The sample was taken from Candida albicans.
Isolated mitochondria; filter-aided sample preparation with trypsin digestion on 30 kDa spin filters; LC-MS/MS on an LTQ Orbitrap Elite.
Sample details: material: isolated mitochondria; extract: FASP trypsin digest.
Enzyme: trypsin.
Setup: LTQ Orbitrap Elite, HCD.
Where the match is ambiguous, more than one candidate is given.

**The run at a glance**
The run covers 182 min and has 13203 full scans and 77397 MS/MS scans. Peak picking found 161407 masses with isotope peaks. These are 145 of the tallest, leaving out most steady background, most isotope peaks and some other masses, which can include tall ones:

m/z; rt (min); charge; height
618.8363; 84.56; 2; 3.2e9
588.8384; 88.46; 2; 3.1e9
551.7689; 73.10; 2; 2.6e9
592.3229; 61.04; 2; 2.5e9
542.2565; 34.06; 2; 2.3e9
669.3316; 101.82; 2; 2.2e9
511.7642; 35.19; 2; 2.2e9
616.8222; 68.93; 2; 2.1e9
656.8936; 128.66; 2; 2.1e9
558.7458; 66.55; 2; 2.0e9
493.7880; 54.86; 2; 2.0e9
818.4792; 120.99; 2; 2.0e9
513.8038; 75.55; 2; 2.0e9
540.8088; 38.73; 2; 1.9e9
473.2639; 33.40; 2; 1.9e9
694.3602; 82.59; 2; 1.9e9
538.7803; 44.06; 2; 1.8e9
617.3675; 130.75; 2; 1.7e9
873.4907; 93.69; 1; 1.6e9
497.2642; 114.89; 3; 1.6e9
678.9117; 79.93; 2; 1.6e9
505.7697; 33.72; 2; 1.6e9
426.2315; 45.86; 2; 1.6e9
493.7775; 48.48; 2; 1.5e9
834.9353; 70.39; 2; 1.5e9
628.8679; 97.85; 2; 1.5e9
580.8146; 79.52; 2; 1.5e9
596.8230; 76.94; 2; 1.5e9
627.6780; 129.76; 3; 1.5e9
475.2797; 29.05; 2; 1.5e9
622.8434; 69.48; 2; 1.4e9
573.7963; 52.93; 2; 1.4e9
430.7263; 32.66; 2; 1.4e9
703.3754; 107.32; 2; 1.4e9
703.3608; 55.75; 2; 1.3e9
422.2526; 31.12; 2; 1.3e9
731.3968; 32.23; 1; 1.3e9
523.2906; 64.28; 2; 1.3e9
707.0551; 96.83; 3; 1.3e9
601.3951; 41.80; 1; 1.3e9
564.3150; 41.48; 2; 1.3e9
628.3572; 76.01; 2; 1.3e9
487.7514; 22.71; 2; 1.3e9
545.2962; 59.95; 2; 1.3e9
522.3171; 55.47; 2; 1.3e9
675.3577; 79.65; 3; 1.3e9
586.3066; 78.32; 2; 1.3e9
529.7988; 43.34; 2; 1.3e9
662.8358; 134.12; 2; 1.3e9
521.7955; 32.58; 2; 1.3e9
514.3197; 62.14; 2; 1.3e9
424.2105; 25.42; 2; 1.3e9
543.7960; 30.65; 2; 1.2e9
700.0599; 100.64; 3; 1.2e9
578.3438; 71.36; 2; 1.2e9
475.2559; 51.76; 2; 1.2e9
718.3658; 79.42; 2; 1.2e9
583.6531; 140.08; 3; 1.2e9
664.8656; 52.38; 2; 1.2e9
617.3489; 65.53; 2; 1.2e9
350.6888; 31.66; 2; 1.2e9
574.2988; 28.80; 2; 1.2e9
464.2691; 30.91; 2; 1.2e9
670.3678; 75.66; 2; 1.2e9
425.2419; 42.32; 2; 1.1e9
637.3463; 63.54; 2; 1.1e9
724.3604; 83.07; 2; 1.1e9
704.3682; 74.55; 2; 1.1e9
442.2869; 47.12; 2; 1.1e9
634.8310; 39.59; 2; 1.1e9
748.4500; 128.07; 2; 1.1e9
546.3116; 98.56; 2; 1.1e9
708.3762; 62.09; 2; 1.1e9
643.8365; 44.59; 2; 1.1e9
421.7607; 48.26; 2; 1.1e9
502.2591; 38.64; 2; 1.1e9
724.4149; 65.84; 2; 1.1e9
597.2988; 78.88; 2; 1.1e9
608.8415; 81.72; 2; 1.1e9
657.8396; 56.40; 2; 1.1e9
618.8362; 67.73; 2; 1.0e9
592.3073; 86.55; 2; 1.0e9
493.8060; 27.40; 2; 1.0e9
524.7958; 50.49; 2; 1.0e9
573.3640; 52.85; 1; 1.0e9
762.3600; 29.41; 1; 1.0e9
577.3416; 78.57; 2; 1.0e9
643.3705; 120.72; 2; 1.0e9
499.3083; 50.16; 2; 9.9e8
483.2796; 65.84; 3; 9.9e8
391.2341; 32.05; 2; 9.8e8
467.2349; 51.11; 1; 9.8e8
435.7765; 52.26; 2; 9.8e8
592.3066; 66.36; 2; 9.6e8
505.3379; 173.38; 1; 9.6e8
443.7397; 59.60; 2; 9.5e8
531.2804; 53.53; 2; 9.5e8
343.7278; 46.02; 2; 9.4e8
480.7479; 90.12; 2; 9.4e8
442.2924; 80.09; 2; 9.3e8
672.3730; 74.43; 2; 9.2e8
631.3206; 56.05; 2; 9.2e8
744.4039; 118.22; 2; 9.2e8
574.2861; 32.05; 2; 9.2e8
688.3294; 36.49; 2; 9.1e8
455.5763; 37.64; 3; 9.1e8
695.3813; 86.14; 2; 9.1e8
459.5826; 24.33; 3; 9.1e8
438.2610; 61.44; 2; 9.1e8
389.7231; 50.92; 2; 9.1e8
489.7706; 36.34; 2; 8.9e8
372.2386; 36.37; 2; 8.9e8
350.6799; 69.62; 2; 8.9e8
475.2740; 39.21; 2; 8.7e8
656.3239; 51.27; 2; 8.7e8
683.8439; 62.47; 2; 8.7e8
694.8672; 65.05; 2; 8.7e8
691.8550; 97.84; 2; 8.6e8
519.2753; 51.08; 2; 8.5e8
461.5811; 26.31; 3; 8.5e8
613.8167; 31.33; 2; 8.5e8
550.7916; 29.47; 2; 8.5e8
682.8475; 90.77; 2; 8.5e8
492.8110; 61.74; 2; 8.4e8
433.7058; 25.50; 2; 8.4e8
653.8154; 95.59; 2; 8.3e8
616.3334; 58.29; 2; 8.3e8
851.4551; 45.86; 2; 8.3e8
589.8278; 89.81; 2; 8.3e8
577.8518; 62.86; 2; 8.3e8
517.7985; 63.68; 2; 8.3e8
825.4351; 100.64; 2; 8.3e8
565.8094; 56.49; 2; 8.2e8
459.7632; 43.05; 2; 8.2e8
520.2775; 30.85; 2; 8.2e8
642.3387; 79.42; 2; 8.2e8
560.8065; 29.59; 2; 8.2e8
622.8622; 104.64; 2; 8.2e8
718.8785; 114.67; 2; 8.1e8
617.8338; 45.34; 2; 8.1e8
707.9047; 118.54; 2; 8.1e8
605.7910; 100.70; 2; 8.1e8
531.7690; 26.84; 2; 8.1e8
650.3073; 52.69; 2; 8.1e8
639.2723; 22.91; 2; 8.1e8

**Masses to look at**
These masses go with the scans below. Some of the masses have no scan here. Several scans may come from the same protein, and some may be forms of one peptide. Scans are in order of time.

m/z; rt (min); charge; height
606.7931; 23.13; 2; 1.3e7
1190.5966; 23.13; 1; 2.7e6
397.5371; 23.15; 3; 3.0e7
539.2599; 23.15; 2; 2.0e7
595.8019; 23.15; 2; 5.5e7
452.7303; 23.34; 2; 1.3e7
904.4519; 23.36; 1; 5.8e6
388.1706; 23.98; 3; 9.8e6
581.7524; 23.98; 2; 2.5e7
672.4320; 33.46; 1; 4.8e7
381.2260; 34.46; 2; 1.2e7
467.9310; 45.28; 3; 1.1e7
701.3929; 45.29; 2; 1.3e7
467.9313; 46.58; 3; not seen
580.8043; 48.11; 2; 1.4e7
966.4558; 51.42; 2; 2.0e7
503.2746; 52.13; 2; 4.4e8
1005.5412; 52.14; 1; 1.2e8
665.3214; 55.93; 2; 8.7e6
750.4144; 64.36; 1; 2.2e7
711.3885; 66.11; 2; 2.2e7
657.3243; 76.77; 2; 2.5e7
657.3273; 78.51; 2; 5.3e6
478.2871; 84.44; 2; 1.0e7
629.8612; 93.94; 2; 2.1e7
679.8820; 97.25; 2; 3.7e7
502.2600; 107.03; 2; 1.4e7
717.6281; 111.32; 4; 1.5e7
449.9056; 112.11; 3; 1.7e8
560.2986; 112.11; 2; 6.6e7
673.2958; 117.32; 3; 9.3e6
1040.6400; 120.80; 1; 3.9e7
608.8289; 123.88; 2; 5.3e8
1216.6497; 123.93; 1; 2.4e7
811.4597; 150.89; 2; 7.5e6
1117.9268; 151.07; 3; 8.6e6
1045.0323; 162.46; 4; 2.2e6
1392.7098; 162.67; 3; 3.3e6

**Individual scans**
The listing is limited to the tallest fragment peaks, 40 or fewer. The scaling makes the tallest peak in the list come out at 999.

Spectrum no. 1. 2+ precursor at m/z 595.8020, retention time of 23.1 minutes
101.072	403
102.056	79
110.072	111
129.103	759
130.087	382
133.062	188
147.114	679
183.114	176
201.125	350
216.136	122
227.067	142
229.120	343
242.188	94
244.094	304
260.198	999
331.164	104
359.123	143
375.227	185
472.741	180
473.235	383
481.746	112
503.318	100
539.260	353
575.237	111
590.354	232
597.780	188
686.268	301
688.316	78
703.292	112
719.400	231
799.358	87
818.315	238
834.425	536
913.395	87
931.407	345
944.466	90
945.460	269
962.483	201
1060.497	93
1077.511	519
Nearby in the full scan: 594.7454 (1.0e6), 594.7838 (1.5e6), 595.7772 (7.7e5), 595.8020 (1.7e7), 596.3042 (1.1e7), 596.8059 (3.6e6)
Assignment: IDQDESKDLK (high)
From: Succinate dehydrogenase [ubiquinone] iron-sulfur subunit, mitochondrial (SDH2, Q59QN7)
Peak labels: 101.072 immonium Q, 102.056 immonium E, 129.103 y1-H2O, 130.087 y1-NH3, 147.114 y1, 201.125 a2, 216.136 SK internal, 229.120 b2, 242.188 y2-H2O, 244.094 DQ internal, 260.198 y2, 331.164 SKD internal, 359.123 DQD internal, 375.227 y3, 472.741 y8-H2O^2, 473.235 y8-NH3^2, 481.746 y8^2, 503.318 y4, 539.260 y9^2, 590.354 y5, 719.400 y6, 799.358 b7-NH3, 834.425 y7, 913.395 b8-H2O, 931.407 b8, 944.466 y8-H2O, 945.460 y8-NH3, 962.483 y8, 1077.511 y9

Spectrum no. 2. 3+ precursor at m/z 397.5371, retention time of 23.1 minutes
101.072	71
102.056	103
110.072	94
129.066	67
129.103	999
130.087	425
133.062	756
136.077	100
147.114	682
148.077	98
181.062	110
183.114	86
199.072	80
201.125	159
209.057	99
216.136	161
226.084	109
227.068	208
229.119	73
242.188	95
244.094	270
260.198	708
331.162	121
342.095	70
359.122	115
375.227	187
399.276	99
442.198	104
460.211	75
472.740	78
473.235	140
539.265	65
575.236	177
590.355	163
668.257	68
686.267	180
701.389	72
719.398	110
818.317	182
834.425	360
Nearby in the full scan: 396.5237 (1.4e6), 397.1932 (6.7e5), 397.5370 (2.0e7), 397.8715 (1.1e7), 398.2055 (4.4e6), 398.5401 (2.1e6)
Same neutral mass as scan 1, at another charge and at about the same time. Recurring here: scan 1's b2, y1, y2, y3, y5, y6, y7 and y9^2.
Assignment: IDQDESKDLK (high)
From: Succinate dehydrogenase [ubiquinone] iron-sulfur subunit, mitochondrial (SDH2, Q59QN7)
Peak labels: 101.072 immonium Q, 102.056 immonium E, 129.103 y1-H2O, 130.087 y1-NH3, 147.114 y1, 201.125 a2, 216.136 SK internal, 229.119 b2, 242.188 y2-H2O, 244.094 DQ internal, 260.198 y2, 331.162 SKD internal, 359.122 DQD internal, 375.227 y3, 472.740 y8-H2O^2, 473.235 y8-NH3^2, 539.265 y9^2, 590.355 y5, 701.389 y6-H2O, 719.398 y6, 834.425 y7

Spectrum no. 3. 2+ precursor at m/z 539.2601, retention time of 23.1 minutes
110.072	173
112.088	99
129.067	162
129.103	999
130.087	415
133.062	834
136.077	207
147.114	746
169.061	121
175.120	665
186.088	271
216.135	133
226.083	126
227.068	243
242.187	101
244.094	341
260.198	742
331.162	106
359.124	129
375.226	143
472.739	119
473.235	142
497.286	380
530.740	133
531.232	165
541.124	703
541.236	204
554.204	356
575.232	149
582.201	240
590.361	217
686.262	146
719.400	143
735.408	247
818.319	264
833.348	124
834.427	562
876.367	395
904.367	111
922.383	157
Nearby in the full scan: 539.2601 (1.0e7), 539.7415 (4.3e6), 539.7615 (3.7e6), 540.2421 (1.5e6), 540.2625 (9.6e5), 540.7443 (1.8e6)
Compared with scan 1, this peptide measures about 113.08 Da lighter. The two peak together, so the shorter may have broken off the longer in the ion source. Recurring here: scan 1's y1, y2, y3, y5, y6 and y7. Shifted by that mass: that scan's b8 to 818.319 (b7 here).
Assignment: DQDESKDLK (high)
From: Succinate dehydrogenase [ubiquinone] iron-sulfur subunit, mitochondrial (SDH2, Q59QN7)
Peak labels: 129.103 y1-H2O, 130.087 y1-NH3, 147.114 y1, 226.083 b2-H2O, 227.068 b2-NH3, 242.187 y2-H2O, 244.094 b2, 260.198 y2, 331.162 SKD internal, 359.124 b3, 375.226 y3, 472.739 y8-H2O^2, 473.235 y8-NH3^2, 530.740 precursor-NH3^2, 590.361 y5, 686.262 b6-NH3, 719.400 y6, 818.319 b7, 834.427 y7

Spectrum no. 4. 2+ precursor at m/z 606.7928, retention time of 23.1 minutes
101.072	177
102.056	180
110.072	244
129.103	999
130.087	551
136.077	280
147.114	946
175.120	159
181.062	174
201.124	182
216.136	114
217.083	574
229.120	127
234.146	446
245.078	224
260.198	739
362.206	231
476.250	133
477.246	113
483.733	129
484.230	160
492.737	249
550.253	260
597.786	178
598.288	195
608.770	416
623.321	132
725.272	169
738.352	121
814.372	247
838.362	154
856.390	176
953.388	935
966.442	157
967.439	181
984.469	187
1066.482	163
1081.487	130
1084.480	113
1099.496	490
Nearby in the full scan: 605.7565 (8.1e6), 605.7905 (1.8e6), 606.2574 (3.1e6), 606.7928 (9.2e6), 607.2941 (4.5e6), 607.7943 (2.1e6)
Against scan 2, this peptide measures about 21.98 Da heavier. Shared peaks include that scan's b2, y1 and y2. Moved by the same mass, divided by the ion's charge: scan 2's y9^2 to 550.253.
Assignment: IDQDESKDLK with a sodium ion in place of a proton (+21.982 Da) (unlocalised) (fairly high)
From: Succinate dehydrogenase [ubiquinone] iron-sulfur subunit, mitochondrial (SDH2, Q59QN7)
Peak labels: 101.072 immonium Q, 129.103 y1-H2O, 130.087 y1-NH3, 147.114 y1, 201.124 a2, 216.136 SK internal, 229.120 b2, 260.198 y2, 483.733 y8-H2O^2, 492.737 y8^2, 550.253 y9^2, 597.786 precursor-H2O^2, 598.288 precursor-H2O^2 iso1, 838.362 b7, 953.388 b8, 967.439 y8-NH3, 984.469 y8, 1066.482 b9, 1081.487 y9-H2O, 1099.496 y9

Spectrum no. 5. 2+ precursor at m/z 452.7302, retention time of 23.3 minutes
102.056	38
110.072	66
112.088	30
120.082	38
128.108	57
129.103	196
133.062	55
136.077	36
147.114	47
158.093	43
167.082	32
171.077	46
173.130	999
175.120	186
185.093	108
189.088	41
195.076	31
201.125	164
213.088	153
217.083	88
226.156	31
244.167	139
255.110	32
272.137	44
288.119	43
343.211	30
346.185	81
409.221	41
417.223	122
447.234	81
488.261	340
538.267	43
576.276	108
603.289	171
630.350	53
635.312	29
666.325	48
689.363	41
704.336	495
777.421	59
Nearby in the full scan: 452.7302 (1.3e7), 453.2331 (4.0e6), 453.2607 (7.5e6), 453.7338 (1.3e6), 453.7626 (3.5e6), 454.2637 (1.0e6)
Assignment: SITDAAGNR (high)
From: Lysyl-tRNA synthetase (MSK1, A0A1D8PQY7)
Peak labels: 112.088 immonium R-NH3, 158.093 y1-NH3, 173.130 a2, 175.120 y1, 189.088 TD-CO internal, 201.125 b2, 217.083 TD internal, 272.137 y2-NH3, 288.119 TDA internal, 346.185 y3, 417.223 y4, 488.261 y5, 603.289 y6, 704.336 y7

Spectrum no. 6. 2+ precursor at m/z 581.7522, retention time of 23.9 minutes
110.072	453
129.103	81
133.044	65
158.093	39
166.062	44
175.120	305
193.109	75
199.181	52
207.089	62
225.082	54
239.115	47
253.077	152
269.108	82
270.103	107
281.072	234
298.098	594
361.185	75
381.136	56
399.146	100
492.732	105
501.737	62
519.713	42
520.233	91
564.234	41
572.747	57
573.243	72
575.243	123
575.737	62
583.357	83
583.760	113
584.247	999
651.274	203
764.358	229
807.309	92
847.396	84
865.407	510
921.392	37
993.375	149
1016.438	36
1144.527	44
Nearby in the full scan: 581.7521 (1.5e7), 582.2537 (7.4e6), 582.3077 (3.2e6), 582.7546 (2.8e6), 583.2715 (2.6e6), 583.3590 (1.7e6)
Assignment: C[Carbamidomethyl]HTIMNC[Carbamidomethyl]AR (high)
From: Succinate dehydrogenase [ubiquinone] iron-sulfur subunit, mitochondrial (SDH2, Q59QN7)
Peak labels: 110.072 immonium H, 133.044 a1, 158.093 y1-NH3, 175.120 y1, 239.115 HT internal, 270.103 a2, 298.098 b2, 381.136 b3-H2O, 399.146 b3, 492.732 y8-H2O^2, 501.737 y8^2, 520.233 y4, 572.747 precursor-H2O^2, 573.243 precursor-NH3^2, 651.274 y5, 764.358 y6, 847.396 y7-H2O, 865.407 y7

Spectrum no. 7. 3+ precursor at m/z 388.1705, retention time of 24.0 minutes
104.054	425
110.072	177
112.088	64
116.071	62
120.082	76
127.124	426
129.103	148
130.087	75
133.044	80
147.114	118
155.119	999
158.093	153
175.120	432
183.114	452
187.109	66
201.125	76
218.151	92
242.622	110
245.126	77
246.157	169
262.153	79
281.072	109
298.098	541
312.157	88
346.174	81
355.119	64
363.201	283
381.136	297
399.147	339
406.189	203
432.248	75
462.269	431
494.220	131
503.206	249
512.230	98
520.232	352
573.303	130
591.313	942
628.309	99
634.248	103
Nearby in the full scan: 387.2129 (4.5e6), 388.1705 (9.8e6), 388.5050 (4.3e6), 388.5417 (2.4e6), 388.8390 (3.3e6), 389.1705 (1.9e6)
Same neutral mass as scan 6, at another charge and at about the same time. Shared peaks include that scan's b2, b3, y1 and y4.
Assignment: C[Carbamidomethyl]HTIMNC[Carbamidomethyl]AR (high)
From: Succinate dehydrogenase [ubiquinone] iron-sulfur subunit, mitochondrial (SDH2, Q59QN7)
Peak labels: 104.054 immonium M, 110.072 immonium H, 112.088 immonium R-NH3, 133.044 a1, 158.093 y1-NH3, 175.120 y1, 246.157 y2, 298.098 b2, 381.136 b3-H2O, 399.147 b3, 406.189 y3, 494.220 b4-H2O, 503.206 y4-NH3, 512.230 b4, 520.232 y4, 634.248 y5-NH3

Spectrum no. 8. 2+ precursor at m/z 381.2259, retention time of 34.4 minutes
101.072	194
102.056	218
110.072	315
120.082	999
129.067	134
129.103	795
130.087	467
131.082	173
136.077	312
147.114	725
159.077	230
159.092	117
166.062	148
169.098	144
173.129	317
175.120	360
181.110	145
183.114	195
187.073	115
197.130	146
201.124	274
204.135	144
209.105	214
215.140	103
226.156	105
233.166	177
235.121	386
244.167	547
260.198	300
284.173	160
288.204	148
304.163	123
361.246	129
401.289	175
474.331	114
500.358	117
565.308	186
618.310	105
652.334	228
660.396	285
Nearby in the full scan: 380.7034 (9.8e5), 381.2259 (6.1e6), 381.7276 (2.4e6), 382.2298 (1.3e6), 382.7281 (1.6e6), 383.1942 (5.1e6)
Assignment: TGELTLK (high)
From: Lysyl-tRNA synthetase (MSK1, A0A1D8PQY7)
Peak labels: 102.056 immonium E, 129.103 y1-H2O, 130.087 y1-NH3, 131.082 a2, 147.114 y1, 159.077 b2, 260.198 y2, 361.246 y3, 474.331 y4, 660.396 y6

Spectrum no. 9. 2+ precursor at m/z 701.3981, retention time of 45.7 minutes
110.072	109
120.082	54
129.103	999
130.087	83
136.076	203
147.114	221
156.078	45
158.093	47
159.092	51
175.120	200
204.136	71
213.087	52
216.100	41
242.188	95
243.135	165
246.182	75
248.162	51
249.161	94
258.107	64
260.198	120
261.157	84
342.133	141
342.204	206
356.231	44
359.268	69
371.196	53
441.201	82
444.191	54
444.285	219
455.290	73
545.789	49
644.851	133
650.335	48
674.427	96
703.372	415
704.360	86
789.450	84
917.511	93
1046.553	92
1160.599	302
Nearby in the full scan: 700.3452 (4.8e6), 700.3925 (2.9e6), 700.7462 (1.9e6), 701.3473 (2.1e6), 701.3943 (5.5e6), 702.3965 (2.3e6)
Assignment: IKNEQDATLTLR (fairly high)
From: Succinate dehydrogenase [ubiquinone] iron-sulfur subunit, mitochondrial (SDH2, Q59QN7)
Peak labels: 158.093 y1-NH3, 175.120 y1, 242.188 b2, 356.231 b3, 644.851 y11^2, 674.427 y6, 789.450 y7, 917.511 y8, 1046.553 y9, 1160.599 y10

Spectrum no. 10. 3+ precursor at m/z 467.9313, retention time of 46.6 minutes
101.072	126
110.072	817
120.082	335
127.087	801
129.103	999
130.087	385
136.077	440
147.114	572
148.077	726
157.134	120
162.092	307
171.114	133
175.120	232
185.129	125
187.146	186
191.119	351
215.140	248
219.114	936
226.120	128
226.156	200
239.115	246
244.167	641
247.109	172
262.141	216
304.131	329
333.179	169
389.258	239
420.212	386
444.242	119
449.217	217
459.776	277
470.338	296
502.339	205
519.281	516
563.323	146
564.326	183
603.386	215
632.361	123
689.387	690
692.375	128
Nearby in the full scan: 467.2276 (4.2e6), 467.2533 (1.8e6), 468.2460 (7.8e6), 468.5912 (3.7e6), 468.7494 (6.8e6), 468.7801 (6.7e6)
Assignment: IKNEQDATLTLR (fairly high)
From: Succinate dehydrogenase [ubiquinone] iron-sulfur subunit, mitochondrial (SDH2, Q59QN7)
Peak labels: 101.072 immonium Q, 175.120 y1, 389.258 y3, 502.339 y4, 603.386 y5

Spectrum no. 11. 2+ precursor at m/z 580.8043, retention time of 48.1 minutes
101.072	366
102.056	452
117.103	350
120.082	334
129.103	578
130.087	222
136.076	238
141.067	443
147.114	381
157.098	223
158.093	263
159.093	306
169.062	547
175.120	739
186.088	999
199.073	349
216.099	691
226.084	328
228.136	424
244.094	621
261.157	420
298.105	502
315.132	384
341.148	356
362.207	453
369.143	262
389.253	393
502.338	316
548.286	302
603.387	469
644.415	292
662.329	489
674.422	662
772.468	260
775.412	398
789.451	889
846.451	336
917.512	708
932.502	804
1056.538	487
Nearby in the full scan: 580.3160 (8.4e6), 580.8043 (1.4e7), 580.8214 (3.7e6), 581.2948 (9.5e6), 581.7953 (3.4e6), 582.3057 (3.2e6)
Relative to scan 10, this peptide measures about 241.18 Da lighter. Shared peaks include scan 10's y1, y3, y4 and y5.
Assignment: NEQDATLTLR (high)
From: Succinate dehydrogenase [ubiquinone] iron-sulfur subunit, mitochondrial (SDH2, Q59QN7)
Peak labels: 101.072 immonium Q, 102.056 immonium E, 158.093 y1-NH3, 175.120 y1, 216.099 a2, 226.084 b2-H2O, 244.094 b2, 389.253 y3, 502.338 y4, 603.387 y5, 674.422 y6, 789.451 y7, 917.512 y8
Further peaks fit a co-eluting peptide: ANEAINWTNK, charge 2, m/z 580.79; its peaks: 147.114 y1, 186.088 b2, 261.157 y2, 315.132 b3, 362.207 y3, 548.286 y4, 662.329 y5, 775.412 y6, 846.451 y7

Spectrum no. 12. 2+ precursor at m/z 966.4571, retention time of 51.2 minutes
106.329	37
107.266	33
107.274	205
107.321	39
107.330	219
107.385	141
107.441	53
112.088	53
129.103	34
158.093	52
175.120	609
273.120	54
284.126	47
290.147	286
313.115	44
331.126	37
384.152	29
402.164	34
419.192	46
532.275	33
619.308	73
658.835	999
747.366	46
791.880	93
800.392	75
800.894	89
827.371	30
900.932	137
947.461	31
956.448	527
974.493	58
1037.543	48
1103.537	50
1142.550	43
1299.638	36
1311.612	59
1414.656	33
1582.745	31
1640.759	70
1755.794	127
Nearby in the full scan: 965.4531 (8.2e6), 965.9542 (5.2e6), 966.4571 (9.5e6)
Assignment: ESNPADGRENLQSIEDR isolated at M+2 (high)
From: Succinate dehydrogenase [ubiquinone] iron-sulfur subunit, mitochondrial (SDH2, Q59QN7)
Peak labels: 112.088 immonium R-NH3, 158.093 y1-NH3, 175.120 y1, 273.120 y2-NH3, 284.126 PAD internal, 290.147 y2, 313.115 b3-H2O, 331.126 b3, 402.164 y3-NH3, 419.192 y3, 532.275 y4, 619.308 y5, 658.835 y11^2, 747.366 y6, 791.880 y14-NH3^2, 800.392 y14^2, 800.894 y14^2 iso1, 827.371 b8, 900.932 y16^2, 956.448 precursor-H2O^2, 974.493 y8, 1103.537 y9, 1299.638 y11-NH3, 1311.612 b12, 1414.656 y12-NH3, 1582.745 y14-NH3, 1640.759 b15, 1755.794 b16

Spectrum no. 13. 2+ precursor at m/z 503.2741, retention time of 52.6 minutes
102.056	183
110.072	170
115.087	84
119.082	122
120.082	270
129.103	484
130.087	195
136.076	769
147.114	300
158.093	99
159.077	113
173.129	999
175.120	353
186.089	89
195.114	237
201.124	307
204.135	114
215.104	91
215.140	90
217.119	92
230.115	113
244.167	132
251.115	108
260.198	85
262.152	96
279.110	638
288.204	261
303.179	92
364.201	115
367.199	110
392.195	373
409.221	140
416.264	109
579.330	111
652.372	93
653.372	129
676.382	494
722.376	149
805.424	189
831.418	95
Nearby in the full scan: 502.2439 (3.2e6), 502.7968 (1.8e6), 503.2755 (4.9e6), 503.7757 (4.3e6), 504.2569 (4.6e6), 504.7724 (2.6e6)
Assignment: SIEPYLQR (high)
From: Succinate dehydrogenase [ubiquinone] iron-sulfur subunit, mitochondrial (SDH2, Q59QN7)
Peak labels: 102.056 immonium E, 136.076 immonium Y, 158.093 y1-NH3, 173.129 a2, 175.120 y1, 201.124 b2, 303.179 y2, 416.264 y3, 579.330 y4, 676.382 y5, 805.424 y6

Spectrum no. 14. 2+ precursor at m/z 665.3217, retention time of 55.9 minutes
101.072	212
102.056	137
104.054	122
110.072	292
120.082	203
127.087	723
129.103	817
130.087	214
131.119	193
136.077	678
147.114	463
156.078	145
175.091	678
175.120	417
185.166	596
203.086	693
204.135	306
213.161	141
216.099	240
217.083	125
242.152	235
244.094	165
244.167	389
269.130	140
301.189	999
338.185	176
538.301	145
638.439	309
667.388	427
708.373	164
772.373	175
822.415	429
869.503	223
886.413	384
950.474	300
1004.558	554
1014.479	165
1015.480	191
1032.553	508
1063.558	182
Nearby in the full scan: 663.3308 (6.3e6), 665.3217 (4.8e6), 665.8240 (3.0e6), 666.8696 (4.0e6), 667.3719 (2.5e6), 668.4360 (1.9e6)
Assignment: AMLQNSM[Oxidation]SLYR (high)
From: Succinate dehydrogenase [ubiquinone] iron-sulfur subunit, mitochondrial (SDH2, Q59QN7)
Peak labels: 101.072 immonium Q, 104.054 immonium M, 136.077 immonium Y, 175.091 a2, 175.120 y1, 203.086 b2, 338.185 y2, 538.301 y4, 708.373 y6-CH4SO, 772.373 y6, 822.415 y7-CH4SO, 886.413 y7, 950.474 y8-CH4SO, 1014.479 y8, 1015.480 y8 iso1, 1063.558 y9-CH4SO

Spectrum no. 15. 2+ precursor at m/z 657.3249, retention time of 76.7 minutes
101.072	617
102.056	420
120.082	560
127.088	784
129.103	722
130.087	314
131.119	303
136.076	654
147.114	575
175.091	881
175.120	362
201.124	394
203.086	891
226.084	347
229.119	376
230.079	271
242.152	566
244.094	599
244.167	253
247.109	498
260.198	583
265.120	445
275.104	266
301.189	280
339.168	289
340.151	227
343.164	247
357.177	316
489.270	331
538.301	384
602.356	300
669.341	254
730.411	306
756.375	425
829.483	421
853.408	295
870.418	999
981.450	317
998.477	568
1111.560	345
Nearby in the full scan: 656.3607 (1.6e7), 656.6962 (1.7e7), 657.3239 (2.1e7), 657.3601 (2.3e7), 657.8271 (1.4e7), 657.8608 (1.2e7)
Against scan 14, the neutral mass is about 15.99 Da lighter. The peaks in common include that scan's b2, y1 and y4. Shifted by that mass: scan 14's y6 to 756.375, y7 to 870.418, y8 to 998.477.
Assignment: AMLQNSMSLYR (high)
From: Succinate dehydrogenase [ubiquinone] iron-sulfur subunit, mitochondrial (SDH2, Q59QN7)
Peak labels: 101.072 immonium Q, 136.076 immonium Y, 175.091 a2, 175.120 y1, 203.086 b2, 538.301 y4, 669.341 y5, 756.375 y6, 870.418 y7, 981.450 y8-NH3, 998.477 y8, 1111.560 y9
Further peaks fit a co-eluting peptide: QDLQVQINDLK, charge 2, m/z 657.36; its peaks: 147.114 y1, 244.094 b2, 260.198 y2, 357.177 b3, 489.270 y4, 602.356 y5, 730.411 y6, 829.483 y7

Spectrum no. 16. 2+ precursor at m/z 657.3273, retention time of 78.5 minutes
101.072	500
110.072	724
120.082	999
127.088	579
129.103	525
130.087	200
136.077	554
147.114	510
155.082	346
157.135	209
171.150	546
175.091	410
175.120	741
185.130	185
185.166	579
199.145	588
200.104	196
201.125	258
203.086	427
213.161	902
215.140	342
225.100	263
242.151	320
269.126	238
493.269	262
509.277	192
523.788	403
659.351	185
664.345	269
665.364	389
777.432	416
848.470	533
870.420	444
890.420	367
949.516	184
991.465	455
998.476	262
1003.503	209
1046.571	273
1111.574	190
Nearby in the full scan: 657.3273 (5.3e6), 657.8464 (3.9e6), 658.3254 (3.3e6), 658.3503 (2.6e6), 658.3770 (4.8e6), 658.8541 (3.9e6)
Same precursor as scan 15, but 2 min later. Recurring here: that scan's b2, y1, y7, y8 and y9.
Assignment: AMLQNSMSLYR (fairly high)
From: Succinate dehydrogenase [ubiquinone] iron-sulfur subunit, mitochondrial (SDH2, Q59QN7)
Peak labels: 101.072 immonium Q, 136.077 immonium Y, 175.091 a2, 175.120 y1, 203.086 b2, 870.420 y7, 998.476 y8, 1111.574 y9

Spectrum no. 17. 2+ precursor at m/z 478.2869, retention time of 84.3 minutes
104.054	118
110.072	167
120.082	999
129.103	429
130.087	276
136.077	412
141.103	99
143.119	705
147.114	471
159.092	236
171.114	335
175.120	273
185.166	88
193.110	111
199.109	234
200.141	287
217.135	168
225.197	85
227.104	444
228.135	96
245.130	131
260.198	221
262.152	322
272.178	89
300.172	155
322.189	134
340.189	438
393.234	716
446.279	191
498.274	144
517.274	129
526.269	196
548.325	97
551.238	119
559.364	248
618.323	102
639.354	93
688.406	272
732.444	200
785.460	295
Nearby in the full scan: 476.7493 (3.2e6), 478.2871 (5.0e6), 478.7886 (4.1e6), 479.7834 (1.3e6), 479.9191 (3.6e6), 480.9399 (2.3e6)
Assignment: VAPELWLK (high)
From: Lysyl-tRNA synthetase (MSK1, A0A1D8PQY7)
Peak labels: 129.103 y1-H2O, 130.087 y1-NH3, 143.119 a2, 147.114 y1, 159.092 immonium W, 171.114 b2, 260.198 y2, 340.189 PEL internal, 393.234 y6^2, 446.279 y3, 526.269 PELW internal, 559.364 y4, 639.354 PELWL internal, 688.406 y5, 785.460 y6

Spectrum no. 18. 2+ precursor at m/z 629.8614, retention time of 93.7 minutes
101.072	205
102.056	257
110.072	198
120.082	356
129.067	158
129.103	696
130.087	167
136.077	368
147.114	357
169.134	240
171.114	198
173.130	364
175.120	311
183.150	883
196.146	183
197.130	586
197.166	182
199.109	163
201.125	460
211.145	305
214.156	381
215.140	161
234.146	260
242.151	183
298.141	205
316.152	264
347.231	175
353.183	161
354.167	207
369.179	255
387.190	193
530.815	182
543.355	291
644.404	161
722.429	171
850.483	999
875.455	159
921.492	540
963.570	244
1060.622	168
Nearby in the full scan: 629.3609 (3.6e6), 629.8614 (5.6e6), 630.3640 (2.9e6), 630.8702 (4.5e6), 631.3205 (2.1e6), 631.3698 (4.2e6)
Assignment: QIEMLTPVLSK (high)
From: Lysyl-tRNA synthetase (MSK1, A0A1D8PQY7)
Peak labels: 101.072 a1, 102.056 immonium E, 129.103 y1-H2O, 130.087 y1-NH3, 147.114 y1, 214.156 a2, 234.146 y2, 242.151 b2, 347.231 y3, 353.183 b3-H2O, 354.167 b3-NH3, 543.355 y5, 644.404 y6

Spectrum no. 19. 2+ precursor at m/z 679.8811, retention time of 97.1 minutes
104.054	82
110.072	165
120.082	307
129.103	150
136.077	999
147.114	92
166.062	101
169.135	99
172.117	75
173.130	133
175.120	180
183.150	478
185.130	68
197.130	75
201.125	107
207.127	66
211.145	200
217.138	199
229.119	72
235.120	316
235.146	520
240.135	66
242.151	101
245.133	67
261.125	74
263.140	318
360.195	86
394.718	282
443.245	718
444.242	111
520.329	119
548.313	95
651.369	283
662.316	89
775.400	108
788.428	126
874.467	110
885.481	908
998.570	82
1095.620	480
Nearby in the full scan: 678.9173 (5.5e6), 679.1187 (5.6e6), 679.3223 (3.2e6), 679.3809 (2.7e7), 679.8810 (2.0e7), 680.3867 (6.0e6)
Assignment: VYPLPHMFVVR isolated at M+1 (high)
From: Succinate dehydrogenase [ubiquinone] iron-sulfur subunit, mitochondrial (SDH2, Q59QN7)
Peak labels: 104.054 immonium M, 110.072 immonium H, 120.082 immonium F, 136.077 immonium Y, 175.120 y1, 183.150 PL-CO internal, 207.127 PH-CO internal, 211.145 PL internal, 235.120 PH internal, 235.146 a2, 245.133 b2-H2O, 261.125 YP internal, 263.140 b2, 360.195 b3, 394.718 y6^2, 443.245 y7^2, 520.329 y4, 548.313 y9^2, 651.369 y5, 788.428 y6, 885.481 y7, 998.570 y8, 1095.620 y9

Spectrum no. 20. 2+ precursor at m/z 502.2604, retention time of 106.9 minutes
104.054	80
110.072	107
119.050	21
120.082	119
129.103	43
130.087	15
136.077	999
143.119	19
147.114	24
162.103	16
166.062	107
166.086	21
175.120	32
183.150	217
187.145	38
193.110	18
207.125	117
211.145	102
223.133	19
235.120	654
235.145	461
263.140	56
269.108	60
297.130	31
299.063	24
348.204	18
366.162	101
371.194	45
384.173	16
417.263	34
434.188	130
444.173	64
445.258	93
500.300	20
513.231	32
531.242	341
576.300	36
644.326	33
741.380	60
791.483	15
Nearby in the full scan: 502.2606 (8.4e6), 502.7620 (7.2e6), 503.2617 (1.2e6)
Assignment: VYPLPHMF (high)
From: Succinate dehydrogenase [ubiquinone] iron-sulfur subunit, mitochondrial (SDH2, Q59QN7)
Peak labels: 104.054 immonium M, 110.072 immonium H, 120.082 immonium F, 136.077 immonium Y, 166.086 y1, 183.150 PL-CO internal, 207.125 PH-CO internal, 211.145 PL internal, 235.120 PH internal, 235.145 a2, 263.140 b2, 269.108 HM internal, 297.130 y2, 348.204 LPH internal, 366.162 PHM internal, 371.194 y6^2, 434.188 y3, 445.258 PLPH internal, 513.231 y4-H2O, 531.242 y4, 576.300 PLPHM internal, 644.326 y5, 741.380 y6

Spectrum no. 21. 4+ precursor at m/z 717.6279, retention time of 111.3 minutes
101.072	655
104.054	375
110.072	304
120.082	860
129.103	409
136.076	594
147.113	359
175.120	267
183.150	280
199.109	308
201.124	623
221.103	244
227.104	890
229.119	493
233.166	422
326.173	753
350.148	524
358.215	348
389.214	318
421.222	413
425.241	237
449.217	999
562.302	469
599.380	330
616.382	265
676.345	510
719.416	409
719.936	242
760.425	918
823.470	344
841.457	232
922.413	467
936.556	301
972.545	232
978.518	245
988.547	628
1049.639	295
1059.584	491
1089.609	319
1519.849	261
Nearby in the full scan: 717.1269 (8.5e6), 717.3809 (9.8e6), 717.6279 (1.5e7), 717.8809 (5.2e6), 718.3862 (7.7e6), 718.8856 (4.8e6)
Assignment: unassigned

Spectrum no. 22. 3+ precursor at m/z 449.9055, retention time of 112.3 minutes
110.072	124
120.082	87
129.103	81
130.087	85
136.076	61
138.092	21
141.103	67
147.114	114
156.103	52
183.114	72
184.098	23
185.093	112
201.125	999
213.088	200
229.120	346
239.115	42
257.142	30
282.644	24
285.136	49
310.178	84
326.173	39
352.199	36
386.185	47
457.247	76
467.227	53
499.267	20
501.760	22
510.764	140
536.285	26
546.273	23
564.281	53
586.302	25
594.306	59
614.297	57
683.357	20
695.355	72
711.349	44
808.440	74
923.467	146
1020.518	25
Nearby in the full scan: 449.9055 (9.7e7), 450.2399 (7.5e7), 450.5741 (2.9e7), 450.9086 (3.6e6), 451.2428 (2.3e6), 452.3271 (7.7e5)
Assignment: DLVPDLTHFYK (high)
From: Succinate dehydrogenase [ubiquinone] iron-sulfur subunit, mitochondrial (SDH2, Q59QN7)
Peak labels: 110.072 immonium H, 120.082 immonium F, 129.103 y1-H2O, 130.087 y1-NH3, 136.076 immonium Y, 147.114 y1, 185.093 PD-CO internal, 201.125 a2, 213.088 PD internal, 229.120 b2, 239.115 TH internal, 257.142 HF-CO internal, 285.136 HF internal, 310.178 y2, 326.173 PDL internal, 352.199 LTH internal, 386.185 THF internal, 457.247 y3, 467.227 DLTH internal, 499.267 LTHF internal, 501.760 y8-H2O^2, 510.764 y8^2, 564.281 PDLTH internal, 594.306 y4, 695.355 y5, 711.349 PDLTHF internal, 808.440 y6, 923.467 y7, 1020.518 y8

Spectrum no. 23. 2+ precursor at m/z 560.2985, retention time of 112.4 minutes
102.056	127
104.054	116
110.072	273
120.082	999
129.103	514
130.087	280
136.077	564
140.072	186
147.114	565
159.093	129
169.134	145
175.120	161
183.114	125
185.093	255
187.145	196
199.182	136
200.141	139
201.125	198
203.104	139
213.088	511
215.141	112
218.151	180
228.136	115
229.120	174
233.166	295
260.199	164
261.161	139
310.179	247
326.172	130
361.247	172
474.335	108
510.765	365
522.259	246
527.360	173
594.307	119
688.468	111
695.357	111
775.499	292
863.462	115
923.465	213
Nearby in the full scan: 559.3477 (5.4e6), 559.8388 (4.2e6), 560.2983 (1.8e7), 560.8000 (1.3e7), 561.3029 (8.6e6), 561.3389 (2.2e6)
Against scan 22, this peptide measures about 228.11 Da lighter. The two peak together, so the shorter may have broken off the longer in the ion source. Shared peaks include that scan's y1, y2, y4, y5, y7 and y8^2.
Assignment: VPDLTHFYK (high)
From: Succinate dehydrogenase [ubiquinone] iron-sulfur subunit, mitochondrial (SDH2, Q59QN7)
Peak labels: 110.072 immonium H, 120.082 immonium F, 129.103 y1-H2O, 130.087 y1-NH3, 136.077 immonium Y, 147.114 y1, 169.134 a2, 185.093 PD-CO internal, 187.145 LT-CO internal, 201.125 DL-CO internal, 213.088 PD internal, 215.141 LT internal, 229.120 DL internal, 310.179 y2, 326.172 PDL internal, 510.765 y8^2, 594.307 y4, 695.357 y5, 923.465 y7

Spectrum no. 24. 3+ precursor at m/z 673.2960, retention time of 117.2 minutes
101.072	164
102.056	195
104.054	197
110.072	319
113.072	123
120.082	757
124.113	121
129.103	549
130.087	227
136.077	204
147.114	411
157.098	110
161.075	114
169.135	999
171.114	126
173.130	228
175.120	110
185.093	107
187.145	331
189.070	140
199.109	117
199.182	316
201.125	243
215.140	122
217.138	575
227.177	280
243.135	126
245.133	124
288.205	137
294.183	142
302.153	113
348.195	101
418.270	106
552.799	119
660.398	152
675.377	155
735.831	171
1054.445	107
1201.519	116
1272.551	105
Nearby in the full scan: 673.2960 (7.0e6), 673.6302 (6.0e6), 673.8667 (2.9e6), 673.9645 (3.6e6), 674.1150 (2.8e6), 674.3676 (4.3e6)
Assignment: LMGMDPTAFNDC[Carbamidomethyl]HSFFK (high)
From: Lysyl-tRNA synthetase (MSK1, A0A1D8PQY7)
Peak labels: 104.054 immonium M, 110.072 immonium H, 120.082 immonium F, 129.103 y1-H2O, 130.087 y1-NH3, 147.114 y1, 217.138 a2, 245.133 b2, 294.183 y2, 302.153 b3, 735.831 y12^2, 1054.445 y8, 1201.519 y9, 1272.551 y10

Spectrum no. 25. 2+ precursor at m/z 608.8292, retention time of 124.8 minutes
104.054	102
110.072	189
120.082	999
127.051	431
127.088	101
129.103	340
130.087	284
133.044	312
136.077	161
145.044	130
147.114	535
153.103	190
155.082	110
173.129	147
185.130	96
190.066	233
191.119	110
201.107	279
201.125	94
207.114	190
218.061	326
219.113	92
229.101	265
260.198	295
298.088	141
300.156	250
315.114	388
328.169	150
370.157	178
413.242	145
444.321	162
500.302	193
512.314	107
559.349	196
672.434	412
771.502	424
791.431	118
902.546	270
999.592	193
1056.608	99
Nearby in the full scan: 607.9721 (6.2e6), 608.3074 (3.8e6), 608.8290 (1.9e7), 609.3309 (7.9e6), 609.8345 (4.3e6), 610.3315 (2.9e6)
Assignment: C[Carbamidomethyl]GPMVLDALLK (high)
From: Succinate dehydrogenase [ubiquinone] iron-sulfur subunit, mitochondrial (SDH2, Q59QN7)
Peak labels: 104.054 immonium M, 127.088 GP-CO internal, 129.103 y1-H2O, 130.087 y1-NH3, 133.044 a1, 147.114 y1, 155.082 GP internal, 185.130 AL internal, 190.066 a2, 201.107 PM-CO internal, 218.061 b2, 229.101 PM internal, 260.198 y2, 300.156 LDA internal, 315.114 b3, 328.169 PMV internal, 413.242 LDAL internal, 444.321 y4, 500.302 y9^2, 559.349 y5, 672.434 y6, 771.502 y7, 902.546 y8, 999.592 y9

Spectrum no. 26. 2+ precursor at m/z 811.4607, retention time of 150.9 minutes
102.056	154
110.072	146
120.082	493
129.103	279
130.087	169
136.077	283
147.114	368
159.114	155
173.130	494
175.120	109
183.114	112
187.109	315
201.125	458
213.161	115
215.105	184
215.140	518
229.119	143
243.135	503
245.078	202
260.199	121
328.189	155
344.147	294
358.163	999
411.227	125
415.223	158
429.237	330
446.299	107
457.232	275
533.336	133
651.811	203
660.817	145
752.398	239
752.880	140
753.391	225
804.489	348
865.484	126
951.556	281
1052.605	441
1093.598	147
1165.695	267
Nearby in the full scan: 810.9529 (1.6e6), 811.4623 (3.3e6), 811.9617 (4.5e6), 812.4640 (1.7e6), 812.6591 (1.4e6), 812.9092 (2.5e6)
Assignment: IEDVLTFGTLSSVLK (high)
From: Lysyl-tRNA synthetase (MSK1, A0A1D8PQY7)
Peak labels: 102.056 immonium E, 120.082 immonium F, 129.103 y1-H2O, 130.087 y1-NH3, 147.114 y1, 159.114 SV-CO internal, 173.130 LS-CO internal, 183.114 LS-H2O internal, 187.109 SV internal, 201.125 LS internal, 213.161 VL internal, 215.105 DV internal, 215.140 a2, 243.135 b2, 245.078 ED internal, 260.199 y2, 328.189 DVL internal, 344.147 EDV internal, 358.163 b3, 429.237 a4, 446.299 y4, 457.232 b4, 533.336 y5, 804.489 y8, 951.556 y9, 1052.605 y10, 1165.695 y11

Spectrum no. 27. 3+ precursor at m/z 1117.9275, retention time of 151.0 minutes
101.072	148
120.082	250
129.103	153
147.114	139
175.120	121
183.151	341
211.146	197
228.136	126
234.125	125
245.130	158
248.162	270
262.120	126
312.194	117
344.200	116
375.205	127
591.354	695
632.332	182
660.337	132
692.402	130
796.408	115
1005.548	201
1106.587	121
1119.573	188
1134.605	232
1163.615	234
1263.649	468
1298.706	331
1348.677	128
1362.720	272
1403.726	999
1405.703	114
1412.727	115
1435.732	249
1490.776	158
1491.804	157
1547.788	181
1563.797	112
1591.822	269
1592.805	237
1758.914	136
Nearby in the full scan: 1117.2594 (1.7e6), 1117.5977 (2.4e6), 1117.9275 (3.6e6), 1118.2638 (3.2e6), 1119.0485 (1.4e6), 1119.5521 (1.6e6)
Assignment: NFLLDRDFLEVQTPILSGQGTGANATPFVTK isolated at M+2 (high)
From: Lysyl-tRNA synthetase (MSK1, A0A1D8PQY7)
Peak labels: 101.072 immonium Q, 120.082 immonium F, 129.103 y1-H2O, 147.114 y1, 183.151 PI-CO internal, 211.146 PI internal, 228.136 VQ internal, 234.125 a2, 245.130 PF internal, 248.162 y2, 262.120 b2, 312.194 TPI internal, 344.200 PFV internal, 375.205 b3, 591.354 y5, 632.332 b10^2, 692.402 y6, 796.408 b13^2, 1005.548 y10, 1106.587 y11, 1134.605 b9, 1163.615 y12, 1263.649 b10, 1348.677 y14, 1362.720 b11, 1435.732 y15, 1490.776 b12, 1591.822 b13

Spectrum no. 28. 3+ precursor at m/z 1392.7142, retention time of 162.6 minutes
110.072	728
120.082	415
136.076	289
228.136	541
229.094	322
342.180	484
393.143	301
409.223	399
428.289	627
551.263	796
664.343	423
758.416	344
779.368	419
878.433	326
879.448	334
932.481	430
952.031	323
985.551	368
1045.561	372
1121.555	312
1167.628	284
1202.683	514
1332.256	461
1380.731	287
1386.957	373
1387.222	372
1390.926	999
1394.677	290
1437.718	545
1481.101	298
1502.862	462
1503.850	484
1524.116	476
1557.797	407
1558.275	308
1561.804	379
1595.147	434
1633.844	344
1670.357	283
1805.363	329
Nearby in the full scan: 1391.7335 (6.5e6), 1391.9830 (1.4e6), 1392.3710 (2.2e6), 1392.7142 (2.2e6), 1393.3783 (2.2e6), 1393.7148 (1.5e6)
Assignment: LLNNLSEIYLESIC[Carbamidomethyl]SEHPNTPVFIYNQPEIMSPLAK isolated at M+2 (very low) or LLNNLSEIYLESIC[Carbamidomethyl]SEHPN[Deamidated]TPVFIYNQPEIMSPLAK isolated at M+1 (very low) or PVSTEATVNALEDVLVEYISQISYSM[Oxidation]VNFAKSQNRTR (very low)
From: Lysyl-tRNA synthetase (MSK1, A0A1D8PQY7), if the peptide is right
Peak labels for the leading candidate: 110.072 immonium H, 120.082 immonium F, 136.076 immonium Y, 428.289 y4, 985.551 y9, 1557.797 y27^2, 1633.844 y14-NH3

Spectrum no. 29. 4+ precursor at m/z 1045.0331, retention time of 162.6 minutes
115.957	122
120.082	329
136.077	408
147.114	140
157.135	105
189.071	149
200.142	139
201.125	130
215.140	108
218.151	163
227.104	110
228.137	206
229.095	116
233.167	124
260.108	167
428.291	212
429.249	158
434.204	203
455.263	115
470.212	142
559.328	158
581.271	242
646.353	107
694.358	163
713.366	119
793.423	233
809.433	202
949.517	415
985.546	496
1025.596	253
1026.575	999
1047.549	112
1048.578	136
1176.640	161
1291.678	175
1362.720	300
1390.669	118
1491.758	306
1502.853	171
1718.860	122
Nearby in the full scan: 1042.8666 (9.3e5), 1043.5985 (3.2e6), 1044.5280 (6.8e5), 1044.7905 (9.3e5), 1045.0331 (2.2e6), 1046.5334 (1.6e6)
Assignment: LLNNLSEIYLESIC[Carbamidomethyl]SEHPNTPVFIYNQPEIMSPLAK isolated at M+3 (very low) or LLNNLSEIYLESIC[Carbamidomethyl]SEHPN[Deamidated]TPVFIYNQPEIMSPLAK isolated at M+2 (very low) or LLNNLSEIYLESIC[Carbamidomethyl]SEHPNTPVFIYN[Deamidated]QPEIMSPLAK isolated at M+2 (very low)
The extra dalton could be deamidation or an isotope peak.
From: Lysyl-tRNA synthetase (MSK1, A0A1D8PQY7), if the peptide is right
Peak labels for the leading candidate: 120.082 immonium F, 136.077 immonium Y, 147.114 y1, 200.142 y2-H2O, 201.125 y2-NH3, 218.151 y2, 428.291 y4, 455.263 b4, 646.353 y6, 985.546 y9

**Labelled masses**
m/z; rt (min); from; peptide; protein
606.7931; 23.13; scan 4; IDQDESKDLK, carrying a sodium ion in place of a proton (+21.982 Da) at an undetermined site; SDH2
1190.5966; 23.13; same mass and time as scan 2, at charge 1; IDQDESKDLK; SDH2
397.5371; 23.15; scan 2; IDQDESKDLK; SDH2
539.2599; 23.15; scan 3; DQDESKDLK; SDH2
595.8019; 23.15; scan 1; IDQDESKDLK; SDH2
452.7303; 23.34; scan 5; SITDAAGNR; MSK1
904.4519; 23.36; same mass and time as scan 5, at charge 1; SITDAAGNR; MSK1
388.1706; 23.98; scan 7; C[Carbamidomethyl]HTIMNC[Carbamidomethyl]AR; SDH2
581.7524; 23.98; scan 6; C[Carbamidomethyl]HTIMNC[Carbamidomethyl]AR; SDH2
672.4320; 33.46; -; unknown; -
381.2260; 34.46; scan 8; TGELTLK; MSK1
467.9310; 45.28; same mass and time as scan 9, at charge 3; IKNEQDATLTLR; SDH2
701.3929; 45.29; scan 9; IKNEQDATLTLR; SDH2
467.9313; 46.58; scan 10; IKNEQDATLTLR; SDH2
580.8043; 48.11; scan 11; NEQDATLTLR; SDH2
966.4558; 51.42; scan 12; ESNPADGRENLQSIEDR isolated at M+2; SDH2
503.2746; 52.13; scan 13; SIEPYLQR; SDH2
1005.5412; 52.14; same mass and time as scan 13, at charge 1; SIEPYLQR; SDH2
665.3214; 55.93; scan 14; AMLQNSM[Oxidation]SLYR; SDH2
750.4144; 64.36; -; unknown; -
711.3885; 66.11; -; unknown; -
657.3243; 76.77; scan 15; AMLQNSMSLYR; SDH2
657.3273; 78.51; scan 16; AMLQNSMSLYR; SDH2
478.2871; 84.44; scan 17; VAPELWLK; MSK1
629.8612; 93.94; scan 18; QIEMLTPVLSK; MSK1
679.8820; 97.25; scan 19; VYPLPHMFVVR isolated at M+1; SDH2
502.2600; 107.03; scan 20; VYPLPHMF; SDH2
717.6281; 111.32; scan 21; unknown; -
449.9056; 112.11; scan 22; DLVPDLTHFYK; SDH2
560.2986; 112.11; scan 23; VPDLTHFYK; SDH2
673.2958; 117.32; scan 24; LMGMDPTAFNDC[Carbamidomethyl]HSFFK; MSK1
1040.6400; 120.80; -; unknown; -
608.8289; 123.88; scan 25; C[Carbamidomethyl]GPMVLDALLK; SDH2
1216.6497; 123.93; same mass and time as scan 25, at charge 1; C[Carbamidomethyl]GPMVLDALLK; SDH2
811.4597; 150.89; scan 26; IEDVLTFGTLSSVLK; MSK1
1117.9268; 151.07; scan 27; NFLLDRDFLEVQTPILSGQGTGANATPFVTK isolated at M+2; MSK1
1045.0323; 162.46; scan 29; LLNNLSEIYLESIC[Carbamidomethyl]SEHPNTPVFIYNQPEIMSPLAK isolated at M+3 (only a guess); MSK1, if the peptide is right
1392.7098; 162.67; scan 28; LLNNLSEIYLESIC[Carbamidomethyl]SEHPNTPVFIYNQPEIMSPLAK isolated at M+2 (only a guess); MSK1, if the peptide is right

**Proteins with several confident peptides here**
- Scans 1, 2, 3, 4, 6, 7, 9, 10, 11, 12, 13, 14, 15, 16, 19, 20, 22, 23 and 25: 13 peptides of Succinate dehydrogenase [ubiquinone] iron-sulfur subunit, mitochondrial (SDH2, Q59QN7). These scans cover residues 59-81, 108-139, 143-167 and 222-241 of its 263 residues.
- Scans 5, 8, 17, 18, 24, 26 and 27: 7 peptides of Lysyl-tRNA synthetase (MSK1, A0A1D8PQY7). These scans cover residues 136-152, 168-174, 178-188, 229-259, 269-276, 428-436 and 520-534 of its 535 residues. Scans 28 and 29 may belong here too.